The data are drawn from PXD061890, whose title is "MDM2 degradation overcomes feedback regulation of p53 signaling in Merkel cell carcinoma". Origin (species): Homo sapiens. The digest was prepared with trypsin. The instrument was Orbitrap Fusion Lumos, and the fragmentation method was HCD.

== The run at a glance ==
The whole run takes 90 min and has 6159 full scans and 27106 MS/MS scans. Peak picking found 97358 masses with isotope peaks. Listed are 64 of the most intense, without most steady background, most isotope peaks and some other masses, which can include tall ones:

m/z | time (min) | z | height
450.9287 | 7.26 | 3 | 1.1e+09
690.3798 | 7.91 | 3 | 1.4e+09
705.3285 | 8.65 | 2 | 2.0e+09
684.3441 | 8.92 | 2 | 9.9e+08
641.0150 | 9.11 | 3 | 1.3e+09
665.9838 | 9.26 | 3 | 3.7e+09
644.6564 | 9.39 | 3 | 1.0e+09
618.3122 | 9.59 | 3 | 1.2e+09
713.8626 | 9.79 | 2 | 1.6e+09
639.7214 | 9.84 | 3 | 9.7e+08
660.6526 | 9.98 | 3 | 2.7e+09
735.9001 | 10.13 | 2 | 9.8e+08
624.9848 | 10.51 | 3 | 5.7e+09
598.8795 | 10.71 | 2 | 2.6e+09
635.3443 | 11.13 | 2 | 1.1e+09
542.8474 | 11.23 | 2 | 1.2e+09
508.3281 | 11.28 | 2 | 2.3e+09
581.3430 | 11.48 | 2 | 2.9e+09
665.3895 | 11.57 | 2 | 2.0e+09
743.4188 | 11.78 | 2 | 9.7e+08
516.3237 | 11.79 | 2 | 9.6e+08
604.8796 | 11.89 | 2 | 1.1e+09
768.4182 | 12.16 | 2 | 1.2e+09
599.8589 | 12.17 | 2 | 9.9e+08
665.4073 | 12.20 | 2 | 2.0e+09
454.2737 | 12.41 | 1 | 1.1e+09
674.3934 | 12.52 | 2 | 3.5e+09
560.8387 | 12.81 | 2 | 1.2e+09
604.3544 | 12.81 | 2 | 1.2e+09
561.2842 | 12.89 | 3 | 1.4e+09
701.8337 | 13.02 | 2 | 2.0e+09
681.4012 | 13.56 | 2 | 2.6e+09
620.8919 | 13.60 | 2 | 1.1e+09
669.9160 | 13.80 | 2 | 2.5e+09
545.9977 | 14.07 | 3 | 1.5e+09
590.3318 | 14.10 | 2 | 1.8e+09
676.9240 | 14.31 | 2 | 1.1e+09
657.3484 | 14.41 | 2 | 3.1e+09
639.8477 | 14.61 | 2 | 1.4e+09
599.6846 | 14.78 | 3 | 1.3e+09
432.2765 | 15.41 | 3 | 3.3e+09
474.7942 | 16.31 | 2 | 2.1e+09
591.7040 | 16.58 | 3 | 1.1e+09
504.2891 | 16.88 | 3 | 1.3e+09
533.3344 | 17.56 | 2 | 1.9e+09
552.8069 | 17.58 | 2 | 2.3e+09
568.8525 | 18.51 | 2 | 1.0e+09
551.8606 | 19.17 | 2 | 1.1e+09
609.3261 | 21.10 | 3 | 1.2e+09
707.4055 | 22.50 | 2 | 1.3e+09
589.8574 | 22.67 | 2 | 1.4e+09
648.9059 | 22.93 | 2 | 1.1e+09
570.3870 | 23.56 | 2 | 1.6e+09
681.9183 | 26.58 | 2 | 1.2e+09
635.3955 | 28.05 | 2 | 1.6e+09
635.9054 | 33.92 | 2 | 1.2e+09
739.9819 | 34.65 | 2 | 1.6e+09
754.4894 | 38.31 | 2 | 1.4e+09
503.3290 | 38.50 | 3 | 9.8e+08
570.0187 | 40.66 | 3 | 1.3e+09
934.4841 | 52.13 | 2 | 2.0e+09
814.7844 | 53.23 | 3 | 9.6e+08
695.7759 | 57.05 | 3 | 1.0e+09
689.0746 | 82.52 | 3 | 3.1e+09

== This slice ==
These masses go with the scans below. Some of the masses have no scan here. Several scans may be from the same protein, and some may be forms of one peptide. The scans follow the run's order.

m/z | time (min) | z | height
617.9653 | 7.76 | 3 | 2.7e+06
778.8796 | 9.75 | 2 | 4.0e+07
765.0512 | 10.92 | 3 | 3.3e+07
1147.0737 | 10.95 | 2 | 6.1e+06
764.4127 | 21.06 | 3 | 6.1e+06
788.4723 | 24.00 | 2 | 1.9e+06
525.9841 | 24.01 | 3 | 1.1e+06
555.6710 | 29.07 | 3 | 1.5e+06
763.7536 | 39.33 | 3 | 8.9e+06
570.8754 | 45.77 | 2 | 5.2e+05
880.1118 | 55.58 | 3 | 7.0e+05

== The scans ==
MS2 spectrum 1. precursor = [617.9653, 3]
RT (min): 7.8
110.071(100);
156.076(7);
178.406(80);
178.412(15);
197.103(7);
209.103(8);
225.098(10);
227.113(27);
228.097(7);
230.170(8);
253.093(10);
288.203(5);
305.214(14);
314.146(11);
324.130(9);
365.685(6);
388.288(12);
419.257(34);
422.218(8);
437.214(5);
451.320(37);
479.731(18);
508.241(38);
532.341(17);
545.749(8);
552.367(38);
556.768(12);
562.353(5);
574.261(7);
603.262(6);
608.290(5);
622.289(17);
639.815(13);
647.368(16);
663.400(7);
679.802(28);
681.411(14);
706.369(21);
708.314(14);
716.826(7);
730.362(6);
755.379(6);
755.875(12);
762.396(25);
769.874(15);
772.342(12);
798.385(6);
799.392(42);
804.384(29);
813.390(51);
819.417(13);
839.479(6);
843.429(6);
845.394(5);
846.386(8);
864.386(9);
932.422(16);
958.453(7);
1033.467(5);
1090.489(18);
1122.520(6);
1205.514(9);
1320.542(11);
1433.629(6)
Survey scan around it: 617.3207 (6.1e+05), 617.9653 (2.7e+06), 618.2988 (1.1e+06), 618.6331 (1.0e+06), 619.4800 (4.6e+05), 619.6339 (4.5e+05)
Suggested sequence: [TMTpro]-NIDDGTSDRPYSHA (almost certain, 99%)
Source protein: Large ribosomal subunit protein eL27 (RPL27, P61353)
Assignments:
110.071(100) imm H;
156.076(7) none;
178.406(80) none;
178.412(15) none;
197.103(7) int(SH-CO);
209.103(8) y2-H2O;
225.098(10) int(SH);
227.113(27) y2;
228.097(7) none;
230.170(8) none;
253.093(10) none;
288.203(5) none;
305.214(14) intact tag;
314.146(11) y3;
324.130(9) none;
365.685(6) y6++;
388.288(12) none;
419.257(34) b1;
422.218(8) none;
437.214(5) none;
451.320(37) none;
479.731(18) none;
508.241(38) none;
532.341(17) b2;
545.749(8) y10++;
552.367(38) none;
556.768(12) none;
562.353(5) none;
574.261(7) y5;
603.262(6) y11++;
608.290(5) none;
622.289(17) none;
639.815(13) b9++;
647.368(16) b3;
663.400(7) none;
679.802(28) none;
681.411(14) none;
706.369(21) none;
708.314(14) y13-H2O++;
716.826(7) none;
730.362(6) y6;
755.379(6) none;
755.875(12) none;
762.396(25) b4;
769.874(15) b11++;
772.342(12) none;
798.385(6) none;
799.392(42) none;
804.384(29) b12-H2O++;
813.390(51) b12++;
819.417(13) b5;
839.479(6) none;
843.429(6) none;
845.394(5) y7;
846.386(8) none;
864.386(9) none;
932.422(16) y8;
958.453(7) none;
1033.467(5) y9;
1090.489(18) y10;
1122.520(6) b8;
1205.514(9) y11;
1320.542(11) y12;
1433.629(6) y13

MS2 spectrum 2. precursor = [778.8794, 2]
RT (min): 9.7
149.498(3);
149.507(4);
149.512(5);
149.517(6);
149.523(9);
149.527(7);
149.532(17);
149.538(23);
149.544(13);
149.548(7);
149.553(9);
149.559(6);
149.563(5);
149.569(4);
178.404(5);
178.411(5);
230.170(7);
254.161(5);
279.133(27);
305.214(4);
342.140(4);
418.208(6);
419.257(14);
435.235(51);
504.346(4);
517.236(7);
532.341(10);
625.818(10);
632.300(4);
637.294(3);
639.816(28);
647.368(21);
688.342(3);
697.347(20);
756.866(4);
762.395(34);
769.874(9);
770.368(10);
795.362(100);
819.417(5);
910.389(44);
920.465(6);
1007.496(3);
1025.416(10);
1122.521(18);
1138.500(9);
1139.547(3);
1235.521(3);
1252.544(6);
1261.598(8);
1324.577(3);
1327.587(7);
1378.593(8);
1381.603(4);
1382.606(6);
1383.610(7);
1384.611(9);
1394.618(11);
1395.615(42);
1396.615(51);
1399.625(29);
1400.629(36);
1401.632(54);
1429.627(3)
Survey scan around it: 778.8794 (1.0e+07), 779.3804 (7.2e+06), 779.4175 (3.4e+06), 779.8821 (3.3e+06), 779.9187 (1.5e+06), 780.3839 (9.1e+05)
Against scan 1, this peptide measures about 295.13 Da lighter. The peaks in common include that scan's b1, b2, b3, b4, b5, b8 and b9++. Shifted by that mass: that scan's y5 to 279.133 (y2 here), y6 to 435.235 (y3 here), y8 to 637.294 (y5 here), y10 to 795.362 (y7 here), y11 to 910.389 (y8 here).
Suggested sequence: [TMTpro]-NIDDGTSDRPY (almost certain, 99%)
Source protein: Large ribosomal subunit protein eL27 (RPL27, P61353)
Assignments:
149.498(3) none;
149.507(4) none;
149.512(5) none;
149.517(6) none;
149.523(9) none;
149.527(7) none;
149.532(17) none;
149.538(23) none;
149.544(13) none;
149.548(7) none;
149.553(9) none;
149.559(6) none;
149.563(5) none;
149.569(4) none;
178.404(5) none;
178.411(5) none;
230.170(7) none;
254.161(5) int(RP);
279.133(27) y2;
305.214(4) intact tag;
342.140(4) none;
418.208(6) y3-NH3;
419.257(14) b1;
435.235(51) y3;
504.346(4) a2;
517.236(7) none;
532.341(10) b2;
625.818(10) none;
632.300(4) none;
637.294(3) y5;
639.816(28) b9++;
647.368(21) b3;
688.342(3) b10++;
697.347(20) none;
756.866(4) none;
762.395(34) b4;
769.874(9) p-H2O++;
770.368(10) p-NH3++;
795.362(100) y7;
819.417(5) b5;
910.389(44) y8;
920.465(6) b6;
1007.496(3) b7;
1025.416(10) y9;
1122.521(18) b8;
1138.500(9) y10;
1139.547(3) none;
1235.521(3) none;
1252.544(6) none;
1261.598(8) b9-NH3;
1324.577(3) none;
1327.587(7) none;
1378.593(8) none;
1381.603(4) none;
1382.606(6) none;
1383.610(7) none;
1384.611(9) none;
1394.618(11) none;
1395.615(42) none;
1396.615(51) none;
1399.625(29) none;
1400.629(36) none;
1401.632(54) none;
1429.627(3) none

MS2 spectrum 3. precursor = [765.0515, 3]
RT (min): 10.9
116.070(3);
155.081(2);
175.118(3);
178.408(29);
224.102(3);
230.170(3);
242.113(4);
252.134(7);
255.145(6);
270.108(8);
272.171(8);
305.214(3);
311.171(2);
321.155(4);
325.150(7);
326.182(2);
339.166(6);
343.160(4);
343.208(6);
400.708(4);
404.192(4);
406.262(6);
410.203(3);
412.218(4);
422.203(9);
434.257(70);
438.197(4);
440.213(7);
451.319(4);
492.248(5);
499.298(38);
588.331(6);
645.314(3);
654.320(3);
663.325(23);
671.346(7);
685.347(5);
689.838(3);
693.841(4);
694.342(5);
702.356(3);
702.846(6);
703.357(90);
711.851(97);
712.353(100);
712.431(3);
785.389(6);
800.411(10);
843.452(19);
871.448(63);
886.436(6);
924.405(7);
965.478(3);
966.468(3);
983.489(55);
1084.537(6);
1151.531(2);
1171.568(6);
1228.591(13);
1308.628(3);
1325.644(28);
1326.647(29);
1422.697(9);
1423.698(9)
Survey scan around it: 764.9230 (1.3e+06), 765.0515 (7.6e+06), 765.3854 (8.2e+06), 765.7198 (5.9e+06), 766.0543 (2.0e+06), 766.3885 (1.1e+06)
Suggested sequence: [TMTpro]-EPGDPAPPGSTPTNGDGVAPR (almost certain, 99%)
Source protein: Zinc finger protein 385A (ZNF385A, Q96PM9)
Assignments:
116.070(3) none;
155.081(2) int(PG);
175.118(3) y1;
178.408(29) none;
224.102(3) int(PGS-H2O);
230.170(3) none;
242.113(4) int(PGS);
252.134(7) int(PPG);
255.145(6) y2-NH3;
270.108(8) int(PGD);
272.171(8) y2;
305.214(3) intact tag;
311.171(2) none;
321.155(4) none;
325.150(7) none;
326.182(2) y3-NH3;
339.166(6) int(PPGS);
343.160(4) int(PGST);
343.208(6) y3;
400.708(4) none;
404.192(4) none;
406.262(6) a1;
410.203(3) none;
412.218(4) none;
422.203(9) none;
434.257(70) b1;
438.197(4) int(PGDPA);
440.213(7) int(PPGST);
451.319(4) none;
492.248(5) y10++;
499.298(38) y5;
588.331(6) b3;
645.314(3) none;
654.320(3) y7-NH3;
663.325(23) y14++;
671.346(7) y7;
685.347(5) b4-H2O;
689.838(3) none;
693.841(4) none;
694.342(5) none;
702.356(3) none;
702.846(6) y15-H2O++;
703.357(90) b4;
711.851(97) y15++;
712.353(100) y15++ isotope;
712.431(3) none;
785.389(6) y8;
800.411(10) b5;
843.452(19) a6;
871.448(63) b6;
886.436(6) y9;
924.405(7) none;
965.478(3) y10-H2O;
966.468(3) y10-NH3;
983.489(55) y10;
1084.537(6) y11;
1151.531(2) none;
1171.568(6) y12;
1228.591(13) y13;
1308.628(3) none;
1325.644(28) y14;
1326.647(29) y14 isotope;
1422.697(9) y15;
1423.698(9) y15 isotope

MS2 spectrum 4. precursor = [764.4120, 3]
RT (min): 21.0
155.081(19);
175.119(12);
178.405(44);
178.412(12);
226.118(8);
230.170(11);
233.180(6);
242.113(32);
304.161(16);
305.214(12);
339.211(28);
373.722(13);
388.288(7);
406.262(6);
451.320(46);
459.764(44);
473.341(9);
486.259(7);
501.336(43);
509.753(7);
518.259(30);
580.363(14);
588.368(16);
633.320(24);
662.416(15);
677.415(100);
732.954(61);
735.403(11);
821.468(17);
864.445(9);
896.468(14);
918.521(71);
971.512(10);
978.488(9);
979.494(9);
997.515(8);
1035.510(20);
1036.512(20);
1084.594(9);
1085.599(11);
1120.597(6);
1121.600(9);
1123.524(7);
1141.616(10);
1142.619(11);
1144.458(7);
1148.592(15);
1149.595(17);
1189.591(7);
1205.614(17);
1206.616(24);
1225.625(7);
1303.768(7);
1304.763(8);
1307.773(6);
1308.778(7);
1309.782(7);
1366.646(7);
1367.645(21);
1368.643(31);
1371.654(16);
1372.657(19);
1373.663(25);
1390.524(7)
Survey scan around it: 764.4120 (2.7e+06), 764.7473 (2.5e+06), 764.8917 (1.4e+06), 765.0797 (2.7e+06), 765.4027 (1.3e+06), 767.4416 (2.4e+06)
Suggested sequence: [TMTpro]-PVSM[Oxidation]ENGLGPAPGSPEK[TMTpro] (almost certain, 99%)
Source protein: Zinc finger protein 385A (ZNF385A, Q96PM9)
Assignments:
155.081(19) int(GP);
175.119(12) none;
178.405(44) none;
178.412(12) none;
226.118(8) int(GPA);
230.170(11) none;
233.180(6) none;
242.113(32) int(PGS);
304.161(16) none;
305.214(12) intact tag;
339.211(28) y3++;
373.722(13) y4-H2O++;
388.288(7) none;
406.262(6) none;
451.320(46) y1;
459.764(44) y6++;
473.341(9) a2;
486.259(7) none;
501.336(43) b2;
509.753(7) none;
518.259(30) none;
580.363(14) y2;
588.368(16) b3;
633.320(24) none;
662.416(15) none;
677.415(100) y3;
732.954(61) none;
735.403(11) b4;
821.468(17) y5;
864.445(9) b5;
896.468(14) none;
918.521(71) y6;
971.512(10) b7-CH4SO;
978.488(9) b6;
979.494(9) b6 isotope;
997.515(8) none;
1035.510(20) b7;
1036.512(20) b7 isotope;
1084.594(9) b8-CH4SO;
1085.599(11) b8-CH4SO isotope;
1120.597(6) a8;
1121.600(9) none;
1123.524(7) none;
1141.616(10) b9-CH4SO;
1142.619(11) b9-CH4SO isotope;
1144.458(7) none;
1148.592(15) b8;
1149.595(17) b8 isotope;
1189.591(7) none;
1205.614(17) b9;
1206.616(24) b9 isotope;
1225.625(7) none;
1303.768(7) none;
1304.763(8) none;
1307.773(6) none;
1308.778(7) none;
1309.782(7) none;
1366.646(7) none;
1367.645(21) none;
1368.643(31) none;
1371.654(16) none;
1372.657(19) none;
1373.663(25) none;
1390.524(7) none

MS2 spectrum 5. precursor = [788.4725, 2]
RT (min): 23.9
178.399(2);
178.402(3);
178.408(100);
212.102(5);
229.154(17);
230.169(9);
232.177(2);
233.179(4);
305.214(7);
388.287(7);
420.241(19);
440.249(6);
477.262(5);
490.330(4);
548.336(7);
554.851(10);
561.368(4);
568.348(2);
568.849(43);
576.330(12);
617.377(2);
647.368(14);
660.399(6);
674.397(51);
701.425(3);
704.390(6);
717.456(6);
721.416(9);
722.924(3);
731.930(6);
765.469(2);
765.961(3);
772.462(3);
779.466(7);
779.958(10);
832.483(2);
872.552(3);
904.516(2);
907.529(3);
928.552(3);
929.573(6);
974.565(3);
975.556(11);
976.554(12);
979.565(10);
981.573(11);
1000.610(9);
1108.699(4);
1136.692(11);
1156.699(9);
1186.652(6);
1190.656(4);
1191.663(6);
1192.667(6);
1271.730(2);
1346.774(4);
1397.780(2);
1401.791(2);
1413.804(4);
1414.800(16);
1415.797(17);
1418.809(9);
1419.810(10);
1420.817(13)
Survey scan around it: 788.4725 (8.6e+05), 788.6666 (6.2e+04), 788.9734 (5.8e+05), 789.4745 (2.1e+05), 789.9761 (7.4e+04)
Suggested sequence: [TMTpro]-DGVAGK[TMTpro]PNPL (almost certain, 99%)
Source protein: Zinc finger protein 385A (ZNF385A, Q96PM9)
Assignments:
178.399(2) none;
178.402(3) none;
178.408(100) none;
212.102(5) none;
229.154(17) y2;
230.169(9) none;
232.177(2) none;
233.179(4) none;
305.214(7) intact tag;
388.287(7) none;
420.241(19) b1;
440.249(6) y4;
477.262(5) b2;
490.330(4) none;
548.336(7) a3;
554.851(10) none;
561.368(4) int(AGK[TMTpro]);
568.348(2) none;
568.849(43) b6++;
576.330(12) b3;
617.377(2) b7++;
647.368(14) b4;
660.399(6) none;
674.397(51) b8++;
701.425(3) int(GK[TMTpro]PN);
704.390(6) b5;
717.456(6) none;
721.416(9) none;
722.924(3) b9++;
731.930(6) none;
765.469(2) none;
765.961(3) none;
772.462(3) none;
779.466(7) p-H2O++;
779.958(10) p-NH3++;
832.483(2) none;
872.552(3) y5;
904.516(2) none;
907.529(3) none;
928.552(3) none;
929.573(6) y6;
974.565(3) none;
975.556(11) none;
976.554(12) none;
979.565(10) none;
981.573(11) none;
1000.610(9) y7;
1108.699(4) a6;
1136.692(11) b6;
1156.699(9) y9;
1186.652(6) none;
1190.656(4) none;
1191.663(6) none;
1192.667(6) none;
1271.730(2) none;
1346.774(4) none;
1397.780(2) none;
1401.791(2) none;
1413.804(4) none;
1414.800(16) none;
1415.797(17) none;
1418.809(9) none;
1419.810(10) none;
1420.817(13) none

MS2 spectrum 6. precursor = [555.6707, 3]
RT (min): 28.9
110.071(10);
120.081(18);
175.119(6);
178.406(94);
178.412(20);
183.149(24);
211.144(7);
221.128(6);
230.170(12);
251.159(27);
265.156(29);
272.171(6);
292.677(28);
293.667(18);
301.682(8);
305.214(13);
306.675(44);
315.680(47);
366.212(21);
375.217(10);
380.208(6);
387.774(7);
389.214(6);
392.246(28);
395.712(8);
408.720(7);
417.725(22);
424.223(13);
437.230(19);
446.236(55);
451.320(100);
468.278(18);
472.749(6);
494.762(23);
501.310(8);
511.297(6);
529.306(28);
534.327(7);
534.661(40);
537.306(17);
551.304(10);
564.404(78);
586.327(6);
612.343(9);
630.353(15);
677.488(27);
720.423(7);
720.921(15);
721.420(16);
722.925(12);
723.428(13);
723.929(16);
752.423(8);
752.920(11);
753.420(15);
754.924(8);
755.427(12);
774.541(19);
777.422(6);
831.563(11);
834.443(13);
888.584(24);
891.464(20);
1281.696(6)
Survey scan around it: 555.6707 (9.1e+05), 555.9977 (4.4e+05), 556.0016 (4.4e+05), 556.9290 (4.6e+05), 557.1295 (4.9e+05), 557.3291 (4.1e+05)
Suggested sequence: [TMTpro]-SHTFGGPLLK[TMTpro] (almost certain, 99%)
Source protein: Zinc finger protein 385A (ZNF385A, Q96PM9)
Assignments:
110.071(10) imm H;
120.081(18) imm F;
175.119(6) none;
178.406(94) none;
178.412(20) none;
183.149(24) int(PL-CO);
211.144(7) int(PL);
221.128(6) none;
230.170(12) none;
251.159(27) none;
265.156(29) b2++;
272.171(6) none;
292.677(28) none;
293.667(18) none;
301.682(8) none;
305.214(13) intact tag;
306.675(44) b3-H2O++;
315.680(47) b3++;
366.212(21) none;
375.217(10) none;
380.208(6) b4-H2O++;
387.774(7) y4++;
389.214(6) b4++;
392.246(28) b1;
395.712(8) none;
408.720(7) b5-H2O++;
417.725(22) b5++;
424.223(13) none;
437.230(19) b6-H2O++;
446.236(55) b6++;
451.320(100) y1;
468.278(18) none;
472.749(6) none;
494.762(23) b7++;
501.310(8) a2;
511.297(6) b2-H2O;
529.306(28) b2;
534.327(7) none;
534.661(40) none;
537.306(17) none;
551.304(10) b8++;
564.404(78) y2;
586.327(6) none;
612.343(9) b3-H2O;
630.353(15) b3;
677.488(27) y3;
720.423(7) none;
720.921(15) none;
721.420(16) none;
722.925(12) none;
723.428(13) none;
723.929(16) none;
752.423(8) none;
752.920(11) none;
753.420(15) none;
754.924(8) none;
755.427(12) none;
774.541(19) y4;
777.422(6) b4;
831.563(11) y5;
834.443(13) b5;
888.584(24) y6;
891.464(20) b6;
1281.696(6) none

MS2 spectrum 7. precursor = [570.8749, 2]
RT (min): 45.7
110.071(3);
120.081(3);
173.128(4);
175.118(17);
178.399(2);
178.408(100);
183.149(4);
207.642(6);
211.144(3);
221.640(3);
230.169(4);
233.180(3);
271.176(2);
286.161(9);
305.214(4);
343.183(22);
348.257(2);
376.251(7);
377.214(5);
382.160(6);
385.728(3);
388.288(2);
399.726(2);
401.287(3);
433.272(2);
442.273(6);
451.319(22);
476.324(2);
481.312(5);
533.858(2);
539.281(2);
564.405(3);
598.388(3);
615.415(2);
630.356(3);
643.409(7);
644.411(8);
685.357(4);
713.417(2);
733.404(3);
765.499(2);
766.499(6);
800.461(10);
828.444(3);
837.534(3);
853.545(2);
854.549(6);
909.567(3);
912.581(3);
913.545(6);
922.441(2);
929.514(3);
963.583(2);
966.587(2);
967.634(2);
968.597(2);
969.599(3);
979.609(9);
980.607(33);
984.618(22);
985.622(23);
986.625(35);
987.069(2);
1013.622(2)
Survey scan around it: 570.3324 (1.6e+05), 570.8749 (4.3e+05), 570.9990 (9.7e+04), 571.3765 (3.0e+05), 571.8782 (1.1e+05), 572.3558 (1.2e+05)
Suggested sequence: [TMTpro]-AGPLPLLR (more likely than not, 80%); anything else (less likely, 20%)
Source protein: Zinc finger protein 385A (ZNF385A, Q96PM9), if the peptide is right
Assignments:
110.071(3) none;
120.081(3) none;
173.128(4) none;
175.118(17) y1;
178.399(2) none;
178.408(100) none;
183.149(4) none;
207.642(6) none;
211.144(3) none;
221.640(3) none;
230.169(4) none;
233.180(3) none;
271.176(2) y2-NH3;
286.161(9) none;
305.214(4) intact tag;
343.183(22) none;
348.257(2) a1;
376.251(7) b1;
377.214(5) none;
382.160(6) none;
385.728(3) none;
388.288(2) none;
399.726(2) none;
401.287(3) y3;
433.272(2) b2;
442.273(6) none;
451.319(22) none;
476.324(2) none;
481.312(5) y4-NH3;
533.858(2) none;
539.281(2) none;
564.405(3) none;
598.388(3) none;
615.415(2) a4;
630.356(3) none;
643.409(7) b4;
644.411(8) none;
685.357(4) none;
713.417(2) none;
733.404(3) none;
765.499(2) y7;
766.499(6) none;
800.461(10) none;
828.444(3) none;
837.534(3) none;
853.545(2) b6;
854.549(6) none;
909.567(3) none;
912.581(3) none;
913.545(6) none;
922.441(2) none;
929.514(3) none;
963.583(2) none;
966.587(2) none;
967.634(2) none;
968.597(2) none;
969.599(3) none;
979.609(9) none;
980.607(33) none;
984.618(22) none;
985.622(23) none;
986.625(35) none;
987.069(2) none;
1013.622(2) none

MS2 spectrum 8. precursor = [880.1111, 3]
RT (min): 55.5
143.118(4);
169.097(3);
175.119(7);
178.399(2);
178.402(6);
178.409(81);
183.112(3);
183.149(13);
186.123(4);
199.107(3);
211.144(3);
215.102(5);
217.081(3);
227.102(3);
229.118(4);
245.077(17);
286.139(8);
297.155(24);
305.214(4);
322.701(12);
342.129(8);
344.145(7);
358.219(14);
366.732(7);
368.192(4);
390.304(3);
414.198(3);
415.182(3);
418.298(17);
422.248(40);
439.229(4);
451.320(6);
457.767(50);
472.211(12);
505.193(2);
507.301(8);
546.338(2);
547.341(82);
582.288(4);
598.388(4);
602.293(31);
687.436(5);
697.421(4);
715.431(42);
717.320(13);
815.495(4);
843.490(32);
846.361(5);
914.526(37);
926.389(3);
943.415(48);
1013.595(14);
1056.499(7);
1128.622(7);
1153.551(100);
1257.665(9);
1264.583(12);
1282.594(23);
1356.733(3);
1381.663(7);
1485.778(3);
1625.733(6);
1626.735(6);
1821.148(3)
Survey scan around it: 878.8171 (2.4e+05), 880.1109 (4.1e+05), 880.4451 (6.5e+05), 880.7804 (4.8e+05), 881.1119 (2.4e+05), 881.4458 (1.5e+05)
Suggested sequence: [TMTpro]-IEPAQAVDEVEPLPEDYYTR (almost certain, 99%)
Source protein: Dynactin subunit 4 (DCTN4, Q9UJW0)
Assignments:
143.118(4) none;
169.097(3) int(PA);
175.119(7) y1;
178.399(2) none;
178.402(6) none;
178.409(81) none;
183.112(3) none;
183.149(13) int(PL-CO);
186.123(4) none;
199.107(3) int(EP-CO);
211.144(3) int(PL);
215.102(5) int(VD);
217.081(3) int(DE-CO);
227.102(3) int(EP);
229.118(4) int(EV);
245.077(17) int(DE);
286.139(8) int(AVD);
297.155(24) int(PAQ);
305.214(4) intact tag;
322.701(12) none;
342.129(8) int(PED);
344.145(7) int(VDE);
358.219(14) none;
366.732(7) none;
368.192(4) int(PAQA);
390.304(3) a1;
414.198(3) int(QAVD);
415.182(3) int(AVDE);
418.298(17) b1;
422.248(40) none;
439.229(4) y3;
451.320(6) none;
457.767(50) none;
472.211(12) y7++;
505.193(2) int(PEDY);
507.301(8) none;
546.338(2) none;
547.341(82) b2;
582.288(4) int(PAQAVD);
598.388(4) none;
602.293(31) y4;
687.436(5) a4;
697.421(4) b4-H2O;
715.431(42) b4;
717.320(13) y5;
815.495(4) a5;
843.490(32) b5;
846.361(5) y6;
914.526(37) b6;
926.389(3) y7-NH3;
943.415(48) y7;
1013.595(14) b7;
1056.499(7) y8;
1128.622(7) b8;
1153.551(100) y9;
1257.665(9) b9;
1264.583(12) y10-H2O;
1282.594(23) y10;
1356.733(3) b10;
1381.663(7) y11;
1485.778(3) b11;
1625.733(6) y13;
1626.735(6) y13 isotope;
1821.148(3) none

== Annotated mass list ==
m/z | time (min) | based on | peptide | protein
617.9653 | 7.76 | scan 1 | [TMTpro]-NIDDGTSDRPYSHA | RPL27
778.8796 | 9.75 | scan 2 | [TMTpro]-NIDDGTSDRPY | RPL27
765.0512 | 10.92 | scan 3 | [TMTpro]-EPGDPAPPGSTPTNGDGVAPR | ZNF385A
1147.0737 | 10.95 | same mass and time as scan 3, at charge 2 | [TMTpro]-EPGDPAPPGSTPTNGDGVAPR | ZNF385A
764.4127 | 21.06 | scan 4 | [TMTpro]-PVSM[Oxidation]ENGLGPAPGSPEK[TMTpro] | ZNF385A
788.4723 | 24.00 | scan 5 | [TMTpro]-DGVAGK[TMTpro]PNPL | ZNF385A
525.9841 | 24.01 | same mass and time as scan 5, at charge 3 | [TMTpro]-DGVAGK[TMTpro]PNPL | ZNF385A
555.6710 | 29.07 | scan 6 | [TMTpro]-SHTFGGPLLK[TMTpro] | ZNF385A
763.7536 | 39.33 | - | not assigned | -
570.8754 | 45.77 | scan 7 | [TMTpro]-AGPLPLLR (uncertain) | ZNF385A, if the peptide is right
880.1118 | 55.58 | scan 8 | [TMTpro]-IEPAQAVDEVEPLPEDYYTR | DCTN4

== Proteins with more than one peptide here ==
- Scans 1 and 2: 2 peptides of Large ribosomal subunit protein eL27 (RPL27, P61353). These scans cover residues 28-41 of its 136 residues.
- Scans 3, 4, 5 and 6: 4 peptides of Zinc finger protein 385A (ZNF385A, Q96PM9). These scans cover residues 59-68, 119-156 and 287-296 of its 386 residues. Scan 7 may belong here too.